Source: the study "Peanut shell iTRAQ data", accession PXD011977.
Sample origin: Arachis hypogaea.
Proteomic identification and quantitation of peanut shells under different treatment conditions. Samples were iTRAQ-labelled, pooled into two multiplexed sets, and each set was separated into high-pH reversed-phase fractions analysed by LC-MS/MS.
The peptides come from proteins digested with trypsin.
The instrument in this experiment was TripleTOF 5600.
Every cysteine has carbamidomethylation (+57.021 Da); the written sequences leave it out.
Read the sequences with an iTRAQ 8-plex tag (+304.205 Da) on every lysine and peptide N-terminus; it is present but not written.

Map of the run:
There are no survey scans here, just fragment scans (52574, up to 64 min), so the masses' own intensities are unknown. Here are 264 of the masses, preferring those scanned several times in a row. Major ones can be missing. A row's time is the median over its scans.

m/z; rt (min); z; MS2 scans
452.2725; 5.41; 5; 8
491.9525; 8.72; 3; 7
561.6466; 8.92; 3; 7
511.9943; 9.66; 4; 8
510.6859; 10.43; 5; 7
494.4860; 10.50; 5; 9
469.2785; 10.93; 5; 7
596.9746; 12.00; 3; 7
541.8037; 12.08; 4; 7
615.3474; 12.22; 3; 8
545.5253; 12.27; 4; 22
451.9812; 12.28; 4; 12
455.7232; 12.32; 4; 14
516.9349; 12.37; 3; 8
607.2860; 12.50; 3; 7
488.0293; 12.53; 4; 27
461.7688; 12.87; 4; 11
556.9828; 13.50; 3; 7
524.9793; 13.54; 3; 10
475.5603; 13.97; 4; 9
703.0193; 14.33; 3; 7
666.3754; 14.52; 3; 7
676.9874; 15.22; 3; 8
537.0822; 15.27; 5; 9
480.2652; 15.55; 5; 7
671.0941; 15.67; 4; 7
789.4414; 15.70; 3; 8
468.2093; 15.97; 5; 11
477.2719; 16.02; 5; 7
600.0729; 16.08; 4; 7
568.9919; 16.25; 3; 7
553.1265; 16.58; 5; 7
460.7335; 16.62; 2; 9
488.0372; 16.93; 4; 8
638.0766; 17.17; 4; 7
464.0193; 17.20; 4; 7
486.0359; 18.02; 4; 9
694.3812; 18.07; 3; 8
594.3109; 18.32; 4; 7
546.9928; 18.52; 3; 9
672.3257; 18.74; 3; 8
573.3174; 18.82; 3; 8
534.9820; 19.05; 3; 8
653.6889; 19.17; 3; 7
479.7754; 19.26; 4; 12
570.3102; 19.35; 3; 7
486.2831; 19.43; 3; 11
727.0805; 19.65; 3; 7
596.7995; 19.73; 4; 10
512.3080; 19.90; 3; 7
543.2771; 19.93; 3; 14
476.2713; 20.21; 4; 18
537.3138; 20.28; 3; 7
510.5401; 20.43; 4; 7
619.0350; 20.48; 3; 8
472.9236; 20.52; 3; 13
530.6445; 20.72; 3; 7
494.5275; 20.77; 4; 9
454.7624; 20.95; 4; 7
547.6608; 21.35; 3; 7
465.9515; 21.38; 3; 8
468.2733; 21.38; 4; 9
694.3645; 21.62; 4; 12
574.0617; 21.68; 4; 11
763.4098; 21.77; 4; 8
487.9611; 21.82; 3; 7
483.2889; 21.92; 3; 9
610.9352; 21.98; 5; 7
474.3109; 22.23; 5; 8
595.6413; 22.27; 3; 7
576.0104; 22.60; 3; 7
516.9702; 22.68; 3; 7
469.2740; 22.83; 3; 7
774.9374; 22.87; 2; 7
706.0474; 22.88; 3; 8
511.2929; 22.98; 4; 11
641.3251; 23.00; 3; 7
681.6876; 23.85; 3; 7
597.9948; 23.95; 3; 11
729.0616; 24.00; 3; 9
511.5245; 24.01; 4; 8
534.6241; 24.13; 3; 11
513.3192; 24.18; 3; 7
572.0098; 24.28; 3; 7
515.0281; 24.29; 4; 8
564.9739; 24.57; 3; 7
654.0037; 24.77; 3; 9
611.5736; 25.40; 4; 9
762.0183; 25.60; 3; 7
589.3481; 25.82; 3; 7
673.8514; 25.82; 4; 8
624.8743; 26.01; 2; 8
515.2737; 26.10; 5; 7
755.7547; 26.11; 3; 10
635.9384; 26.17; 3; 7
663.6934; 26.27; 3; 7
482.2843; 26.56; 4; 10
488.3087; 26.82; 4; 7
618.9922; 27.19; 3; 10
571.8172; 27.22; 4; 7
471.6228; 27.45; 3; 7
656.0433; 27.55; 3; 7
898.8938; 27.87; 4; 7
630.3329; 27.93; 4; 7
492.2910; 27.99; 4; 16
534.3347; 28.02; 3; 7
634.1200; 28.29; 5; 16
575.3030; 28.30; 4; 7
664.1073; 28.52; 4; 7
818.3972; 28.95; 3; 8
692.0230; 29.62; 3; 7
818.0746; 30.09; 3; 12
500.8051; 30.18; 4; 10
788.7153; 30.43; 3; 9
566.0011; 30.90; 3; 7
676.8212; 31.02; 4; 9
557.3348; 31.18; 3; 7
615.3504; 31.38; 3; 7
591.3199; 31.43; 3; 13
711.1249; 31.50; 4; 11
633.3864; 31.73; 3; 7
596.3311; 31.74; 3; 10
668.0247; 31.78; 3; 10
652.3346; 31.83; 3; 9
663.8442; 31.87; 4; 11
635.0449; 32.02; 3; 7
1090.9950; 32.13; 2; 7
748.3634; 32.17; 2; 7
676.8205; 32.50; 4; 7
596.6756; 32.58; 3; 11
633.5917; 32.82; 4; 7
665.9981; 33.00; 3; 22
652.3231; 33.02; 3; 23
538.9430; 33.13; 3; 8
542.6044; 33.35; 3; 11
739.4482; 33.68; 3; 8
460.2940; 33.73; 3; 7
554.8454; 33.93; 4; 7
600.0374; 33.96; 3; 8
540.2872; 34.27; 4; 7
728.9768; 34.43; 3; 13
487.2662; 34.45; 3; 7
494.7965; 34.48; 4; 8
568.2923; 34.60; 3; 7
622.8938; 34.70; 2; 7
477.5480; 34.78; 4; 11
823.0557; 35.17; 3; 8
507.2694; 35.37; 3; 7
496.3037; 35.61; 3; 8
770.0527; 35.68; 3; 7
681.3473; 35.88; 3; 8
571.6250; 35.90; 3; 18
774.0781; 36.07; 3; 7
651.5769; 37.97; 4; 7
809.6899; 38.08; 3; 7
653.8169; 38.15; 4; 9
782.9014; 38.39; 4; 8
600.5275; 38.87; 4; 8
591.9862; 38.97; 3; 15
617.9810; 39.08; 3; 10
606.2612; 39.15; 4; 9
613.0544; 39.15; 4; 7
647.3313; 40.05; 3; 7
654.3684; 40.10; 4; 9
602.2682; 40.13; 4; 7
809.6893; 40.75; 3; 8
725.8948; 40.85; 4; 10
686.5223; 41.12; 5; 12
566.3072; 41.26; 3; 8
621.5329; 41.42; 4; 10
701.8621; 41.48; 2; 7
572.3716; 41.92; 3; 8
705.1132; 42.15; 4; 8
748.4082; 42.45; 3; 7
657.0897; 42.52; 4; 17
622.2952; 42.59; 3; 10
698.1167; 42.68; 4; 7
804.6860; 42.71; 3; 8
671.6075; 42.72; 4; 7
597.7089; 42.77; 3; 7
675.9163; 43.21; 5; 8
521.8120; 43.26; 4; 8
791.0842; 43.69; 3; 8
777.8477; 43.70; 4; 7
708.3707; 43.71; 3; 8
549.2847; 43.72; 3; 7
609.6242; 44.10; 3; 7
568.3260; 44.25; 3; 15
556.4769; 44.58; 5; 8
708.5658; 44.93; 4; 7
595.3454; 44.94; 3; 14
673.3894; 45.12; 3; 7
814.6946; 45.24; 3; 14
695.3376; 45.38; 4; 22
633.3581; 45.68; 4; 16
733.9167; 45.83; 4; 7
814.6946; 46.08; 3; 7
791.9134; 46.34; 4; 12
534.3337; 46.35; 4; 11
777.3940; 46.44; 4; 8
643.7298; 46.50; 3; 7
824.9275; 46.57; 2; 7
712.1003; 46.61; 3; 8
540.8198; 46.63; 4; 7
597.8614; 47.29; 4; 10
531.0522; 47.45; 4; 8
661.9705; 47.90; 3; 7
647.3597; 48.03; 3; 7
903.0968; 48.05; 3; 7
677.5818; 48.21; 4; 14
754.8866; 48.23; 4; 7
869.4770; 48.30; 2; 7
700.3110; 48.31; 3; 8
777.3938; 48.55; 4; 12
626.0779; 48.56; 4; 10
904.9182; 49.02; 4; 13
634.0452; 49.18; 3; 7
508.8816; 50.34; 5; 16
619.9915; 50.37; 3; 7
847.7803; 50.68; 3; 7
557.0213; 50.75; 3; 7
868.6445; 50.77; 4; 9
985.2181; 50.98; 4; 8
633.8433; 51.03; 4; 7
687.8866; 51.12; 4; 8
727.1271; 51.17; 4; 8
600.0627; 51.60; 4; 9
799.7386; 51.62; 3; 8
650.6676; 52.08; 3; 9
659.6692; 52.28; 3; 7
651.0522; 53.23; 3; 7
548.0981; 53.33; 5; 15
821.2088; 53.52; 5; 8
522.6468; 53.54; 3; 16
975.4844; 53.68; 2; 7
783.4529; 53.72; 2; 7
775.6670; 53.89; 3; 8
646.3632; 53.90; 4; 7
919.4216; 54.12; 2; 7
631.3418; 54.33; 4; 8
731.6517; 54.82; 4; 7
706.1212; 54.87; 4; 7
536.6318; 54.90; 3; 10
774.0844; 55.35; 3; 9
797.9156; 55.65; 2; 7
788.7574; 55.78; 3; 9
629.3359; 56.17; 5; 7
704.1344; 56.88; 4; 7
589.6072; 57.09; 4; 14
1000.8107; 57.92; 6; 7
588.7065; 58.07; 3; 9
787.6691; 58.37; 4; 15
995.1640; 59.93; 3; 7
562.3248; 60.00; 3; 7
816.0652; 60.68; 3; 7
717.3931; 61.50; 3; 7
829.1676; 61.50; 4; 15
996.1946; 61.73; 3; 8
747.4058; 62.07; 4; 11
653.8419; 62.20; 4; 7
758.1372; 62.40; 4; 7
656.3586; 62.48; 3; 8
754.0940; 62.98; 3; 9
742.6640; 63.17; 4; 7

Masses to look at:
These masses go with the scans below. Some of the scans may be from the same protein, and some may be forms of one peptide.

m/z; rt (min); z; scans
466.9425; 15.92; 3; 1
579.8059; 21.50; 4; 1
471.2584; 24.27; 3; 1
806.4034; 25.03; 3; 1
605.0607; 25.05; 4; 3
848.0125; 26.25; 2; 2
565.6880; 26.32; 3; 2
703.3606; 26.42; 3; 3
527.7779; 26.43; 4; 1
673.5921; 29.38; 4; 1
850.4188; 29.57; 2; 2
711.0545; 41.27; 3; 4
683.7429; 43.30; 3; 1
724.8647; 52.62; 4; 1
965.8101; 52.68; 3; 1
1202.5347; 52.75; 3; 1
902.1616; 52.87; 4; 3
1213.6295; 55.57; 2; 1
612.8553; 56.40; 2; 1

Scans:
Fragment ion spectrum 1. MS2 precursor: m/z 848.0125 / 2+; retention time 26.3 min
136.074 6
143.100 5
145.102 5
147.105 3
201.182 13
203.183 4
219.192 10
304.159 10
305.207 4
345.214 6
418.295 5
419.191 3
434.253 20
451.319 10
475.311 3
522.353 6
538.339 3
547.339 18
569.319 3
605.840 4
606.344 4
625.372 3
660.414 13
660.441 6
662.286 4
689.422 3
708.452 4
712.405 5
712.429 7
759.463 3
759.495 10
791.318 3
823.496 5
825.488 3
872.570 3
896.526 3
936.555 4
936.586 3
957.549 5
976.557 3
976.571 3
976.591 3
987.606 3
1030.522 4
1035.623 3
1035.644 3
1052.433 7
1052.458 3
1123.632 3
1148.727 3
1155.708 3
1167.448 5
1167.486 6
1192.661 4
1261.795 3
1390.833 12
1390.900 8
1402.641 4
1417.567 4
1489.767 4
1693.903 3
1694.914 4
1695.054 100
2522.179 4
Proposed sequence: EIIVIDSVAK
Assignment confidence: high
Protein: isoleucine--tRNA ligase (Ahy_A05g024756, A0A445D7A9)
Labelled peaks: b1 434.25, y1 451.32, y2 522.35, b2 547.34, b3 660.41, y4 708.45, b4 759.50, y5 823.50, b5 872.57, y6 936.56, b6 987.61, y7 1035.64, y8 1148.73, b8-H2O 1155.71, y9 1261.80, parent 1695.05

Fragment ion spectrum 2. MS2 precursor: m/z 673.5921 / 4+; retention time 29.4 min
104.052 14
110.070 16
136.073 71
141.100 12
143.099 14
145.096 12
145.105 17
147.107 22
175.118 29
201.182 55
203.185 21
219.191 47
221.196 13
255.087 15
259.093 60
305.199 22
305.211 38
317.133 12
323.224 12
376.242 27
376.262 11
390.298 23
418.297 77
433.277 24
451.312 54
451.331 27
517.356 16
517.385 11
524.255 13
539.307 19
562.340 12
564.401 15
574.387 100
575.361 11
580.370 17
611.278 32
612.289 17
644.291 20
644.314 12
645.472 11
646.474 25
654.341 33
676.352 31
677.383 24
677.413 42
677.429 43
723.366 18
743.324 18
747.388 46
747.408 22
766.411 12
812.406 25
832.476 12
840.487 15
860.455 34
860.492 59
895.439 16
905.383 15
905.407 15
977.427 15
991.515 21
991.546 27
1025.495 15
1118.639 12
Proposed sequence: QGADALMLSGESAMGQYPEK
Assignment confidence: fairly high
Protein: Pyruvate kinase (Ahy_A02g005459, A0A445E6P7)
Labelled peaks: immonium M 104.05, immonium Y 136.07, intact tag 305.21, b1 433.28, y1 451.31, y2-H2O 562.34, y2 580.37, b4 676.35, y3 677.41, b5 747.39, y4 840.49, b6 860.49, b7 991.52
Likely interfering peptide: AYDSATEAYMSSFDR, 3+, precursor 673.30. Ions: y1 175.12, y5 611.28, b3 654.34, b5 812.41, y7 905.38

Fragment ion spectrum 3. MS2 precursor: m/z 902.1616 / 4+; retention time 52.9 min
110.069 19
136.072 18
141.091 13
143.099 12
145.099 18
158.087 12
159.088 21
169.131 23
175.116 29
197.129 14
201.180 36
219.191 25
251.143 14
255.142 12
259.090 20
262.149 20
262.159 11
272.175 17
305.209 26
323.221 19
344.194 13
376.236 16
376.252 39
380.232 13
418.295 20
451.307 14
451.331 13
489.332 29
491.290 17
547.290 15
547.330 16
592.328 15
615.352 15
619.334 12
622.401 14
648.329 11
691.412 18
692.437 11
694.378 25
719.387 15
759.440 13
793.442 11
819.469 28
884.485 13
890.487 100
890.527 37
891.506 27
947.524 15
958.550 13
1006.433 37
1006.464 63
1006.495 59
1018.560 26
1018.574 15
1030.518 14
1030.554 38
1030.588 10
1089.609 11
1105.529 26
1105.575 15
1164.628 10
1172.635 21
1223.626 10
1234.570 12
Proposed sequence: AIGDDDDVEASSATLMETEEGFQPVFFQPR
Assignment confidence: fairly high
Protein: Splicing factor 3B subunit (Ahy_A09g041801, A0A445BDU9)
Labelled peaks: y1 175.12, y2-NH3 255.14, y2 272.18, int PVF 344.19, b1 376.25, b2 489.33, y4 547.29, y5 694.38, y6 793.44, y7 890.49, b7 1006.46, y8 1018.56, b8 1105.53, b9 1234.57
Likely interfering peptide: WTVQQAAELSIAAPTIAASLDSR, 3+, precursor 901.81. Ions: y2 262.15, y6 648.33, b3 691.41, b4 819.47, b5 947.52, y10 1030.55

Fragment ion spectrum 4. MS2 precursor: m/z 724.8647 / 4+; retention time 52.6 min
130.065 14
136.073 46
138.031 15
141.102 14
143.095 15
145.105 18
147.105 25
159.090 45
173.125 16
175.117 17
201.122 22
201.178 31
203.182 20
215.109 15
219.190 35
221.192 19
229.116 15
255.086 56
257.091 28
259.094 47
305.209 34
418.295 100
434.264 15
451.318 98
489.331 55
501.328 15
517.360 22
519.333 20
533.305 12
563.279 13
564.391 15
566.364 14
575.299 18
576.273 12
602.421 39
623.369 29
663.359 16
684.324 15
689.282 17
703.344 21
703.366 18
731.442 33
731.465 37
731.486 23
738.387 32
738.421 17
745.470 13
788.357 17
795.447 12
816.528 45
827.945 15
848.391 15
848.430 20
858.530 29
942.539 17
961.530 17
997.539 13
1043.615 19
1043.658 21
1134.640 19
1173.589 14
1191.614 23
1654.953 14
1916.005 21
Proposed sequence: IALEPTDM(ox)VEVYFESLDGDK as its M+1 isotope
Assignment confidence: fairly high
Protein: isoleucine--tRNA ligase (Ahy_A05g024756, A0A445D7A9)
Labelled peaks: immonium Y 136.07, intact tag 305.21, b1 418.30, y1 451.32, b2 489.33, b3 602.42, y3 623.37, int PTDM(ox)VE 689.28, b4 731.47, y4 738.39, b8 1191.61

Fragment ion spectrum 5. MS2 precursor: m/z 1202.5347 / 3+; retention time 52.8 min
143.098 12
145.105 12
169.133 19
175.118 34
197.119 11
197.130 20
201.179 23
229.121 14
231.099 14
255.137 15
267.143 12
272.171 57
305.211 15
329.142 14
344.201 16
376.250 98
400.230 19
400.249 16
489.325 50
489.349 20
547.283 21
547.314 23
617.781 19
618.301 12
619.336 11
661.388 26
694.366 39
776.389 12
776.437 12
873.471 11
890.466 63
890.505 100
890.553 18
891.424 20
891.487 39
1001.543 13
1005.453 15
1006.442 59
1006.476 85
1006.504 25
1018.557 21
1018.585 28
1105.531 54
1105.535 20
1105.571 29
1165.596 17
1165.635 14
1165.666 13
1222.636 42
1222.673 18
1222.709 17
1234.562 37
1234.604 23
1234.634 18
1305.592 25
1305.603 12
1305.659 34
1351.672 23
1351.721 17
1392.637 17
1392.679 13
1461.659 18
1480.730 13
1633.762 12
Same neutral mass as scan 3, in a different charge state and at about the same time. Recurring here: scan 3's b7, b8, b9, y1, y2, y5, y7 and y8.
Proposed sequence: AIGDDDDVEASSATLMETEEGFQPVFFQPR
Assignment confidence: high
Protein: Splicing factor 3B subunit (Ahy_A09g041801, A0A445BDU9)
Labelled peaks: int PV-CO 169.13, y1 175.12, int PV 197.13, int ET 231.10, y2 272.17, intact tag 305.21, b1 376.25, y3 400.23, b2 489.33, b4 661.39, y5 694.37, y7-NH3 873.47, y7 890.51, b6 891.42, b7 1006.48, y8 1018.56, b8 1105.53, y9 1165.60, y10 1222.64, b9 1234.56, b10 1305.60, y11 1351.67, b11 1392.64, b12-H2O 1461.66, y12 1480.73, b14-H2O 1633.76

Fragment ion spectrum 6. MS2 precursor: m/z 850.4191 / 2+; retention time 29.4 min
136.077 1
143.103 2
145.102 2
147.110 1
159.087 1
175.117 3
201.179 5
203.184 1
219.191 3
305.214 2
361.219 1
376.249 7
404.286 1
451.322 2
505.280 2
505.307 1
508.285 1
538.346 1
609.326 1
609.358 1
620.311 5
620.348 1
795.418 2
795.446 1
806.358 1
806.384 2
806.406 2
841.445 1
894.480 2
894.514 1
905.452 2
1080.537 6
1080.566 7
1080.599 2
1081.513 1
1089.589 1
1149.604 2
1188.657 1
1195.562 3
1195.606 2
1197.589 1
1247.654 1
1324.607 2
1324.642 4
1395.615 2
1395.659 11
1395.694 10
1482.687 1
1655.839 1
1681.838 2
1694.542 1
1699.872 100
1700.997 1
Proposed sequence: AEDGEVWTFSVR
Assignment confidence: high
Protein: a variant or close relative of Pyruvate kinase (Ahy_A02g005459, A0A445E6P7)
Labelled peaks: y1 175.12, intact tag 305.21, y3 361.22, b1 376.25, b2 505.28, y4 508.29, y5 609.33, b3 620.31, y6 795.42, b5 806.38, y7 894.48, b6 905.45, y9 1080.54, y10 1195.56, y11 1324.61

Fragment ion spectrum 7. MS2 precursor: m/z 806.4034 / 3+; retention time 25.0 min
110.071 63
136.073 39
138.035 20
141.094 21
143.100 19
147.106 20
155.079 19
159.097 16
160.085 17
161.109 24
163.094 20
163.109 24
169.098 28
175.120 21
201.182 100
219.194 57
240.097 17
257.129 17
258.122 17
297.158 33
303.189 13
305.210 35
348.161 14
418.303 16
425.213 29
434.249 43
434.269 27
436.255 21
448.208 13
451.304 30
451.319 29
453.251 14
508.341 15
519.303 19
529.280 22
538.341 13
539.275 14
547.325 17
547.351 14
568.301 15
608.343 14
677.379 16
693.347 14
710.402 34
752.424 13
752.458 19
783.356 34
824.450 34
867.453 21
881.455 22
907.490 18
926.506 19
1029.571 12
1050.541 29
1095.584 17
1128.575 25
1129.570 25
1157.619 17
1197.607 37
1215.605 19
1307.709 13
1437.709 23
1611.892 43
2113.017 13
Proposed sequence: ELYNTPYHDIDWDK
Assignment confidence: high
Protein: Terpene cyclase/mutase family member (Ahy_B10g102393, A0A444X1S1)
Labelled peaks: immonium H 110.07, immonium Y 136.07, b1 434.25, y1 451.32, y6-H2O 2+ 539.28, b3 710.40, y3 752.42, b4 824.45, y4 867.45, b5-H2O 907.49, y6 1095.58, y7-NH3 1215.61, b9 1437.71

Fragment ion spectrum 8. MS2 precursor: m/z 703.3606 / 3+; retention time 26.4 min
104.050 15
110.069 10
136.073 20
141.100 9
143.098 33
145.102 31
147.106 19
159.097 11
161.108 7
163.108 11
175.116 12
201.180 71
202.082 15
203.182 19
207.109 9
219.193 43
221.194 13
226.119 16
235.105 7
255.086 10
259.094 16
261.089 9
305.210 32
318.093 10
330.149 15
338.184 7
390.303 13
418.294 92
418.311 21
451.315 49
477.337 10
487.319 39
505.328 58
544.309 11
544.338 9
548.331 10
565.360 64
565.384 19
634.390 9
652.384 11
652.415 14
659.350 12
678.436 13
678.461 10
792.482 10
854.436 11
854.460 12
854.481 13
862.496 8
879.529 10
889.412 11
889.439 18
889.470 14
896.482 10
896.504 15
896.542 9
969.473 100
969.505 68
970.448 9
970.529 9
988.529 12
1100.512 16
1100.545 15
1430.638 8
Proposed sequence: LSFSDDMESNLNK
Assignment confidence: high
Protein: Pyruvate kinase (Ahy_A02g005459, A0A445E6P7)
Labelled peaks: immonium M 104.05, int SN 202.08, int SF 235.11, int ME 261.09, intact tag 305.21, int SDD 318.09, a1 390.30, b1 418.29, y1 451.32, a2 477.34, b2-H2O 487.32, b2 505.33, y2-NH3 548.33, y2 565.36, b3-H2O 634.39, b3 652.38, y3 678.44, y4 792.48, b5 854.46, y5-NH3 862.50, y5 879.53, b6 969.47, b7 1100.51, b10 1430.64

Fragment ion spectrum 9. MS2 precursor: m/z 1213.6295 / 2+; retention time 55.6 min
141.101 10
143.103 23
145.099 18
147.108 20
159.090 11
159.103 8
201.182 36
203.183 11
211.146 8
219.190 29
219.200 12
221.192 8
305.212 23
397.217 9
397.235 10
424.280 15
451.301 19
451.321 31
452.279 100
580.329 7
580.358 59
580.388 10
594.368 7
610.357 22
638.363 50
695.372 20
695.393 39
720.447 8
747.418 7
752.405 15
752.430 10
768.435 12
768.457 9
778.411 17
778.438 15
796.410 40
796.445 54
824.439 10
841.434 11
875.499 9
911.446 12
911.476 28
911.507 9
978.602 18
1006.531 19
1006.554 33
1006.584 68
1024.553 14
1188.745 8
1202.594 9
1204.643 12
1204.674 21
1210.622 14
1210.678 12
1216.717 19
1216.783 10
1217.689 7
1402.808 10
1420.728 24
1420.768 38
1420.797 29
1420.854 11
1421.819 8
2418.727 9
Proposed sequence: FWGTPLPLWISEDEK
Assignment confidence: high
Protein: isoleucine--tRNA ligase (Ahy_A05g024756, A0A445D7A9)
Labelled peaks: immonium W 159.09, int PL 211.15, intact tag 305.21, a1 424.28, y1 451.32, b1 452.28, y2 580.36, a2 610.36, b2 638.36, b3 695.37, y3 695.39, int PLPLWI 720.45, a4 768.44, b4-H2O 778.41, b4 796.45, y4 824.44, y5 911.48, y6-H2O 1006.53, b6 1006.55, y6 1024.55, parent-H2O 2+ 1204.67, y7 1210.62, b8 1216.72, b9 1402.81, y9 1420.77

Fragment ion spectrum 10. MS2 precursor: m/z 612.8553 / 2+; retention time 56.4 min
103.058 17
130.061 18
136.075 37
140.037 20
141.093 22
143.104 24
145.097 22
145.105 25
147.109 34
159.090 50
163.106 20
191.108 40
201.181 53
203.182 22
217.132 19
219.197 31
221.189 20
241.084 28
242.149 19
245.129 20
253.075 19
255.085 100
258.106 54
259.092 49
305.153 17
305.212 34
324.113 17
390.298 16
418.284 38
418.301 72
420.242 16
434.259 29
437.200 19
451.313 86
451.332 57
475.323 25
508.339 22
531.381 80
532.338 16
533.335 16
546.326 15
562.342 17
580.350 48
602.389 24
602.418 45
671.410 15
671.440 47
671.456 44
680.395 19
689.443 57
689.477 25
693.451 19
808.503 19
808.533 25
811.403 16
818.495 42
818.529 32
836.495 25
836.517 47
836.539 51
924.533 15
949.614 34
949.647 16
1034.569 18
Proposed sequence: LLASFLQE
Assignment confidence: high
Protein: 2-hydroxyisoflavanone dehydratase (DS421_19g674230, A0A6B9VH57)
Labelled peaks: y2-H2O 258.11, y2-NH3 259.09, intact tag 305.21, a1 390.30, b1 418.30, b2 531.38, b3 602.42, b4-H2O 671.44, b4 689.44, b5-H2O 818.50, b5 836.52, b6 949.61

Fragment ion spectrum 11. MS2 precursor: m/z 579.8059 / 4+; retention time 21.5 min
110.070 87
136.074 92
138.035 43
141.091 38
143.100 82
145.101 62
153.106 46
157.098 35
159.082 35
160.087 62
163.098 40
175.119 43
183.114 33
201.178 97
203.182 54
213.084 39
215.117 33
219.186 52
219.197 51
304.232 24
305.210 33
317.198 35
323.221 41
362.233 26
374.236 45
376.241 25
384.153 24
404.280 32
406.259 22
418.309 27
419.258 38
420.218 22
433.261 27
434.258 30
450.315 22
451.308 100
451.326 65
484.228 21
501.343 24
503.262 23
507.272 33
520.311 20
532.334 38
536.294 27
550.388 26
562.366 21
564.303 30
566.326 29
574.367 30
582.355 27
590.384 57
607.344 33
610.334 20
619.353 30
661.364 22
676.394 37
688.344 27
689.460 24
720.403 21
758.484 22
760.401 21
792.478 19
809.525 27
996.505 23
Proposed sequence: no peptide assigned

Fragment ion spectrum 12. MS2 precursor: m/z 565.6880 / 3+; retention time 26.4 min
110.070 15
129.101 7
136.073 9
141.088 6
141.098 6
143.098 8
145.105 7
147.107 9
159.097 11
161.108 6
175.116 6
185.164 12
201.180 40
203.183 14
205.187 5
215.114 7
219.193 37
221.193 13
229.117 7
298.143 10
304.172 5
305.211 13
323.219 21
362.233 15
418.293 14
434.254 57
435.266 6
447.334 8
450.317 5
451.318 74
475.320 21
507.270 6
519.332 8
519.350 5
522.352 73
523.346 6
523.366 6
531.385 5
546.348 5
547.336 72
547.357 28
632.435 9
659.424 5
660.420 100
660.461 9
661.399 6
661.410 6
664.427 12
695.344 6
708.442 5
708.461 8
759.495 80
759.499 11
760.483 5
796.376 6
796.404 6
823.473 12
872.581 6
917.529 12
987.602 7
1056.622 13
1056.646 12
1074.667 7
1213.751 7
Same neutral mass as scan 1, in a different charge state and at about the same time. Shared peaks include that scan's b2, b3, b4, b5, b6, y1, y2 and y4.
Proposed sequence: EIIVIDSVAK
Assignment confidence: high
Protein: isoleucine--tRNA ligase (Ahy_A05g024756, A0A445D7A9)
Labelled peaks: int ID 229.12, intact tag 305.21, b1 434.25, y1 451.32, a2 519.35, y2 522.35, b2 547.34, a3 632.44, b3 660.42, y4 708.46, b4 759.50, y5 823.47, b5 872.58, b6 987.60, b7-H2O 1056.62

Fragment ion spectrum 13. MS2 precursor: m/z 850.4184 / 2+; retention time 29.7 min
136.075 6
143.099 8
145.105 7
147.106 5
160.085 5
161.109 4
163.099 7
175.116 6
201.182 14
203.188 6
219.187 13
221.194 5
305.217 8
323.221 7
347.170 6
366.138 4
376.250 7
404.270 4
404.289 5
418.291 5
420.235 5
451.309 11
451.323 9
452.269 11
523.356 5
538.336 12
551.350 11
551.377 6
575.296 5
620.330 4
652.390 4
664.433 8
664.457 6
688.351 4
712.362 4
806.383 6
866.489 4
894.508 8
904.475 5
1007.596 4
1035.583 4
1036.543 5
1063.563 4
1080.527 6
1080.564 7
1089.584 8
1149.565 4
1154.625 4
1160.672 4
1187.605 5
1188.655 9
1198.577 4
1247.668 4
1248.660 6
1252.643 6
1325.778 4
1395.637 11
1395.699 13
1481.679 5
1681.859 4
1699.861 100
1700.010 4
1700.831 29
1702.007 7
Same precursor as scan 6 and at about the same time. Shared peaks include scan 6's b1, b5 and y1.
Proposed sequence: AEDGEVWTFSVR
Assignment confidence: fairly high
Protein: a variant or close relative of Pyruvate kinase (Ahy_A02g005459, A0A445E6P7)
Labelled peaks: y1 175.12, b1 376.25, b3 620.33, b5 806.38, y9 1080.56, parent 1699.86

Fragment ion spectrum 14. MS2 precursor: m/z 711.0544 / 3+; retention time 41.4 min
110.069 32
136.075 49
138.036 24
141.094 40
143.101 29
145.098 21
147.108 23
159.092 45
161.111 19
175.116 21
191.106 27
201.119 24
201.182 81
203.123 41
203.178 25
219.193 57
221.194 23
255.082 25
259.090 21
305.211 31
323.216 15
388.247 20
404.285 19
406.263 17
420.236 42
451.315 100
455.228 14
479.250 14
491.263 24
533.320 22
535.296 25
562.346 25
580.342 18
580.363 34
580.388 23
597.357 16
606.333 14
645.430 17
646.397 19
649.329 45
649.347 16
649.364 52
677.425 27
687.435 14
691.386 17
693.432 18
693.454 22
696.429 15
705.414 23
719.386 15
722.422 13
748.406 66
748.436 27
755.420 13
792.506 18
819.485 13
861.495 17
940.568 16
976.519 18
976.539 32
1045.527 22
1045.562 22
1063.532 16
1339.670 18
Proposed sequence: TENVLDSFEVLEK
Assignment confidence: high
Protein: isoleucine--tRNA ligase (Ahy_A05g024756, A0A445D7A9)
Labelled peaks: intact tag 305.21, y4-NH3 2+ 388.25, b1 406.26, y1 451.32, b2 535.30, y2-H2O 562.35, y2 580.36, b3 649.35, y3 693.45, b4 748.41, y4 792.51, b5 861.50, b6 976.52, b7-H2O 1045.56, b9 1339.67

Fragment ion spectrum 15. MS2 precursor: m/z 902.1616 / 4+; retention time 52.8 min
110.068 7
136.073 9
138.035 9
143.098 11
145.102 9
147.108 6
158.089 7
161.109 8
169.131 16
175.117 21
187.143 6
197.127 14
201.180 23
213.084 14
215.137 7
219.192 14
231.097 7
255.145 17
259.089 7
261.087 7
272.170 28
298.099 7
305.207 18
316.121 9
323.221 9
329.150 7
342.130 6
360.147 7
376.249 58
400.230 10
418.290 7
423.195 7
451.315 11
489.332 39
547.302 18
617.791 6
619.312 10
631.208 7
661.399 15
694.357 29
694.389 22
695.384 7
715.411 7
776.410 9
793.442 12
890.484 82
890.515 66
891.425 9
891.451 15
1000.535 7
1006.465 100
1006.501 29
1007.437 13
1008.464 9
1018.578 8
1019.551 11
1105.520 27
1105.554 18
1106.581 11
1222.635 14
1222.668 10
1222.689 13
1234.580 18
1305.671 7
The same precursor as scan 3 and at about the same time. Recurring here: that scan's b7, b8, b9, y1, y2, y4, y6 and y7.
Proposed sequence: AIGDDDDVEASSATLMETEEGFQPVFFQPR
Assignment confidence: high
Protein: Splicing factor 3B subunit (Ahy_A09g041801, A0A445BDU9)
Labelled peaks: y1 175.12, int TL-CO 187.14, int PV 197.13, int TL 215.14, int ET 231.10, y2-NH3 255.15, y2 272.17, b1 376.25, y3 400.23, b2 489.33, y4 547.30, y5 694.36, b5 776.41, y6 793.44, y7 890.48, b6 891.43, b7 1006.47, b8 1105.52, y10 1222.64, b9 1234.58

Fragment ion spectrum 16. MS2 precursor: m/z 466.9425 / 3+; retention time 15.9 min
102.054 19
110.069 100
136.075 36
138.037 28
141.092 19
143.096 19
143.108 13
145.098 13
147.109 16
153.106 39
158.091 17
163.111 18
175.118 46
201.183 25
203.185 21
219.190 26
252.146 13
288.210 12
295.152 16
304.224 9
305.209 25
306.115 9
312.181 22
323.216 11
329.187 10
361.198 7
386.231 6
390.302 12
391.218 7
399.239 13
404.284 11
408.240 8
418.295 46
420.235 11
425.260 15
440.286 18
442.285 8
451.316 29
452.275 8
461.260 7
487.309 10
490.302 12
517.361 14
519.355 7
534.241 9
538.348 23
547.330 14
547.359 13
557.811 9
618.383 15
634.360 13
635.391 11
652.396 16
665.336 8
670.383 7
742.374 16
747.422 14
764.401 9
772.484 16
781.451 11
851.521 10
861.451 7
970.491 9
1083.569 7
Proposed sequence: IEAENLLHR
Assignment confidence: high
Protein: isopentenyl-diphosphate Delta-isomerase (Ahy_B04g073671, A0A444ZR15)
Labelled peaks: immonium E 102.05, immonium H 110.07, y1-NH3 158.09, y1 175.12, y2-NH3 295.15, intact tag 305.21, y2 312.18, a1 390.30, y6 2+ 391.22, y3-NH3 408.24, b1 418.30, y3 425.26, parent-NH3 3+ 461.26, y4 538.35, b2 547.33, b3 618.38, y5 652.40, b4 747.42, y6-NH3 764.40, b5 861.45

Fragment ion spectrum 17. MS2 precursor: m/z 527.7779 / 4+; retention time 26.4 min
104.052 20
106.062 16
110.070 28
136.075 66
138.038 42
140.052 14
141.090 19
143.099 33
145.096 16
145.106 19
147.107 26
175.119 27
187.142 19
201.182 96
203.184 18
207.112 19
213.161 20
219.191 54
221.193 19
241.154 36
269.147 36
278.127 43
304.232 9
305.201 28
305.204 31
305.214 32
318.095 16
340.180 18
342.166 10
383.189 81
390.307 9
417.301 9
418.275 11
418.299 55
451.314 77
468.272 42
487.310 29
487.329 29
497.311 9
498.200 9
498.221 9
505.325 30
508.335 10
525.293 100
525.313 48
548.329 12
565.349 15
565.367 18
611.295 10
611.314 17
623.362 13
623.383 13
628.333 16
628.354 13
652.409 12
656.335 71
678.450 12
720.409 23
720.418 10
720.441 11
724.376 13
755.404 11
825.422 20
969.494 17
Same neutral mass as scan 8, in a different charge state and at about the same time. Recurring here: that scan's b1, b2, b6, y1, y2 and y3.
Proposed sequence: LSFSDDMESNLNK
Assignment confidence: high
Protein: Pyruvate kinase (Ahy_A02g005459, A0A445E6P7)
Labelled peaks: immonium M 104.05, intact tag 305.21, a1 390.31, b1 418.30, y1 451.31, b2-H2O 487.31, b2 505.33, y2-NH3 548.33, y2 565.37, b3 652.41, y3 678.45, b6 969.49

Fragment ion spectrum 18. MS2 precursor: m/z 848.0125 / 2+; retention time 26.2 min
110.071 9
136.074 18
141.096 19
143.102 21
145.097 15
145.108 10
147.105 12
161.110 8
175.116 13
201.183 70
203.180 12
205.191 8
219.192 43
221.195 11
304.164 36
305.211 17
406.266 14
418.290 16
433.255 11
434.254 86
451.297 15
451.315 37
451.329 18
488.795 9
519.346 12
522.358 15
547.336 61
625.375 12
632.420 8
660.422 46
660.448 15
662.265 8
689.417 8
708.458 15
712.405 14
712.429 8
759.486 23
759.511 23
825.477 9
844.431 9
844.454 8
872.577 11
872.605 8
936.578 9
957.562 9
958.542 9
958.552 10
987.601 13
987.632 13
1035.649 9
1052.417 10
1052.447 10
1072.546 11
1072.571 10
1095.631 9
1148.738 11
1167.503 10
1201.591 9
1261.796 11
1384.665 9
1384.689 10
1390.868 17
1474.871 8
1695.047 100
The same precursor as scan 1 and at about the same time. Shared peaks include scan 1's b5, b6, y1, y2, y4, y7, y8 and y9.
Proposed sequence: EIIVIDSVAK
Assignment confidence: high
Protein: isoleucine--tRNA ligase (Ahy_A05g024756, A0A445D7A9)
Labelled peaks: intact tag 305.21, a1 406.27, b1 434.25, y1 451.32, a2 519.35, y2 522.36, b2 547.34, a3 632.42, b3 660.42, y4 708.46, b4 759.49, b5 872.58, y6 936.58, b6 987.60, y7 1035.65, y8 1148.74, y9 1261.80, parent 1695.05

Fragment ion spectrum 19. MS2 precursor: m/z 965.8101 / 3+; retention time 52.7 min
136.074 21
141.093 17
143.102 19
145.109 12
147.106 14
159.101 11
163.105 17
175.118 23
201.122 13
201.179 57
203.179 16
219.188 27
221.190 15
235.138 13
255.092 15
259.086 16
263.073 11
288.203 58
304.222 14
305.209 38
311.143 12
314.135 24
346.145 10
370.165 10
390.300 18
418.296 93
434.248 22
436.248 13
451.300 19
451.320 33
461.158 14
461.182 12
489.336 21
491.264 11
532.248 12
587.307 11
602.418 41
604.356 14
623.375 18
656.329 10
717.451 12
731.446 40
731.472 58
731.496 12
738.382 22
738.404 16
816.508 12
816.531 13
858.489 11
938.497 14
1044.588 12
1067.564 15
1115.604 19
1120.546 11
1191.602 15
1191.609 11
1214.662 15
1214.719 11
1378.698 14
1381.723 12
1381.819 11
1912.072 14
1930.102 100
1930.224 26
Proposed sequence: IALEPTDM(ox)VEVYFESLDGDK
Assignment confidence: high
Protein: isoleucine--tRNA ligase (Ahy_A05g024756, A0A445D7A9)
Labelled peaks: immonium Y 136.07, int PTD 314.14, a1 390.30, b1 418.30, y1 451.32, b2 489.34, b3 602.42, y3 623.38, b4 731.47, y4 738.40, y6 938.50, b7 1044.59, y7 1067.56, b8 1191.61

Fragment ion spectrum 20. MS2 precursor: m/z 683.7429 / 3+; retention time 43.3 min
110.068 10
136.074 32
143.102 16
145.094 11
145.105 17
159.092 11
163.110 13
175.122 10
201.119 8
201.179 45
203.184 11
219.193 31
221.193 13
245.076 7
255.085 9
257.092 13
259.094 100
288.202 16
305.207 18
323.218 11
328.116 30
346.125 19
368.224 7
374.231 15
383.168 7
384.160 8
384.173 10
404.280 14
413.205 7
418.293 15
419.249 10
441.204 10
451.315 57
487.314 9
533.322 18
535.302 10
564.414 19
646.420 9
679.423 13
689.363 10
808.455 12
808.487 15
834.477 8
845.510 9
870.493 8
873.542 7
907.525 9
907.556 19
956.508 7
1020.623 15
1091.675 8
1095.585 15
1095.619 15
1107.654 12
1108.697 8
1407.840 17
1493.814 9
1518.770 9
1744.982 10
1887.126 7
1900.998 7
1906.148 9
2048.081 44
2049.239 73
Proposed sequence: IDLQALANKLEGR
Assignment confidence: fairly high
Protein: Transcription elongation factor SPT5 (Ahy_A07g033903, A0A445CAI9)
Labelled peaks: y1 175.12, b1 418.29, b2 533.32, b3 646.42, b5 845.51, y6 1020.62, y7 1091.68, parent 2049.24

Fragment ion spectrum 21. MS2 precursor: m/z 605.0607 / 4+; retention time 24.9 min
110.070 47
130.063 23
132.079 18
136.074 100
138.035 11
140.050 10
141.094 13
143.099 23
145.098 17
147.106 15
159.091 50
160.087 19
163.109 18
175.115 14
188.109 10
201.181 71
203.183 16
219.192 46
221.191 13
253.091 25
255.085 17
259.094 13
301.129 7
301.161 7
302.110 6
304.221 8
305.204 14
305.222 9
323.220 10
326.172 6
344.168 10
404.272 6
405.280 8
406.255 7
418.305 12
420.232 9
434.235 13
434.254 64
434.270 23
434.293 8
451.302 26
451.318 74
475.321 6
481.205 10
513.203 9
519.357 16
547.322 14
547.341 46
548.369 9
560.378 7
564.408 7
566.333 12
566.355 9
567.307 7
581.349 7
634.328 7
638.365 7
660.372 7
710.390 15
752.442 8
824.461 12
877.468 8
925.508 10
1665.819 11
The same neutral mass as scan 7, in a different charge state and at about the same time. The peaks in common include scan 7's b1, b3, b4 and y1.
Proposed sequence: ELYNTPYHDIDWDK
Assignment confidence: high
Protein: Terpene cyclase/mutase family member (Ahy_B10g102393, A0A444X1S1)
Labelled peaks: immonium H 110.07, immonium Y 136.07, immonium W 159.09, a1 406.26, y4 2+ 434.24, b1 434.25, y1-NH3 434.29, y1 451.32, int HDID 481.21, a2 519.36, b2 547.34, y2 566.36, b3 710.39, y3 752.44, b4 824.46, b5 925.51, b11 1665.82

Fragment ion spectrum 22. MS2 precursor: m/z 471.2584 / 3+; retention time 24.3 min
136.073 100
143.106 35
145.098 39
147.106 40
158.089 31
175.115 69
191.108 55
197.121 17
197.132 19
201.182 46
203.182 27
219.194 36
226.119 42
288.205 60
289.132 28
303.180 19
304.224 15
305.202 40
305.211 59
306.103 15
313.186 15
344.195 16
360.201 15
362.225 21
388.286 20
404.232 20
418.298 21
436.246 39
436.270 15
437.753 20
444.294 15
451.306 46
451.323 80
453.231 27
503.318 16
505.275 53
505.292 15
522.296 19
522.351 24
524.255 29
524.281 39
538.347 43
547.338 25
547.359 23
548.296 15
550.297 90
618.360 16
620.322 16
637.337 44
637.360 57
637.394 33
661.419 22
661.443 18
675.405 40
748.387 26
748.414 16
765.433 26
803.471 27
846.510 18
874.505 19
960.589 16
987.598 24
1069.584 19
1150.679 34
Proposed sequence: MNPQLAFMR
Assignment confidence: high
Protein: SCP2 domain-containing protein (Ahy_B06g086022, A0A444YWH7)
Labelled peaks: y1-NH3 158.09, y2-NH3 289.13, intact tag 305.21, b1 436.25, y3 453.23, a2 522.30, y4 524.26, b2 550.30, y5-NH3 620.32, y5 637.36, y6-NH3 748.39

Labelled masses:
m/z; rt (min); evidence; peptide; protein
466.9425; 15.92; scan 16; IEAENLLHR; isopentenyl-diphosphate Delta-isomerase (A0A444ZR15)
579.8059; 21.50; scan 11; unlabelled; -
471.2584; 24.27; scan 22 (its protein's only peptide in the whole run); MNPQLAFMR; SCP2 domain-containing protein (A0A444YWH7) (rests on one peptide)
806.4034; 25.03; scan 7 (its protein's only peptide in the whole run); ELYNTPYHDIDWDK; Terpene cyclase/mutase family member (A0A444X1S1) (rests on one peptide)
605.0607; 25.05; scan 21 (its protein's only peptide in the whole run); ELYNTPYHDIDWDK; Terpene cyclase/mutase family member (A0A444X1S1) (rests on one peptide)
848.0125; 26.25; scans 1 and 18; EIIVIDSVAK; isoleucine--tRNA ligase (A0A445D7A9)
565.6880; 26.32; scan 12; EIIVIDSVAK; isoleucine--tRNA ligase (A0A445D7A9)
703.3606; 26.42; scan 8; LSFSDDMESNLNK; Pyruvate kinase (A0A445E6P7)
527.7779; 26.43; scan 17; LSFSDDMESNLNK; Pyruvate kinase (A0A445E6P7)
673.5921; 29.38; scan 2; QGADALMLSGESAMGQYPEK; Pyruvate kinase (A0A445E6P7)
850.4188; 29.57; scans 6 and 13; AEDGEVWTFSVR; a variant or close relative of Pyruvate kinase (A0A445E6P7)
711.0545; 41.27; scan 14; TENVLDSFEVLEK; isoleucine--tRNA ligase (A0A445D7A9)
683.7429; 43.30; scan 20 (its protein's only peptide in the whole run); IDLQALANKLEGR; Transcription elongation factor SPT5 (A0A445CAI9) (rests on one peptide)
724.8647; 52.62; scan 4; IALEPTDM(ox)VEVYFESLDGDK as its M+1 isotope; isoleucine--tRNA ligase (A0A445D7A9)
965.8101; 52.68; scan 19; IALEPTDM(ox)VEVYFESLDGDK; isoleucine--tRNA ligase (A0A445D7A9)
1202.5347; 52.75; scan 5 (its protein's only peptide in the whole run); AIGDDDDVEASSATLMETEEGFQPVFFQPR; Splicing factor 3B subunit (A0A445BDU9) (rests on one peptide)
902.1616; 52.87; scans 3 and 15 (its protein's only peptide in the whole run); AIGDDDDVEASSATLMETEEGFQPVFFQPR; Splicing factor 3B subunit (A0A445BDU9) (rests on one peptide)
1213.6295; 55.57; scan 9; FWGTPLPLWISEDEK; isoleucine--tRNA ligase (A0A445D7A9)
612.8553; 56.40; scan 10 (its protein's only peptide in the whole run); LLASFLQE; 2-hydroxyisoflavanone dehydratase (A0A6B9VH57) (rests on one peptide)

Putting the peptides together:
- Scans 1, 4, 9, 12, 14, 18 and 19: 4 peptides of isoleucine--tRNA ligase (Ahy_A05g024756, A0A445D7A9). These scans cover residues 300-312, 494-518 and 1027-1046 of its 1195 residues.
- Scans 2, 6, 8, 13 and 17: 3 peptides of Pyruvate kinase (Ahy_A02g005459, A0A445E6P7) or of its close relatives.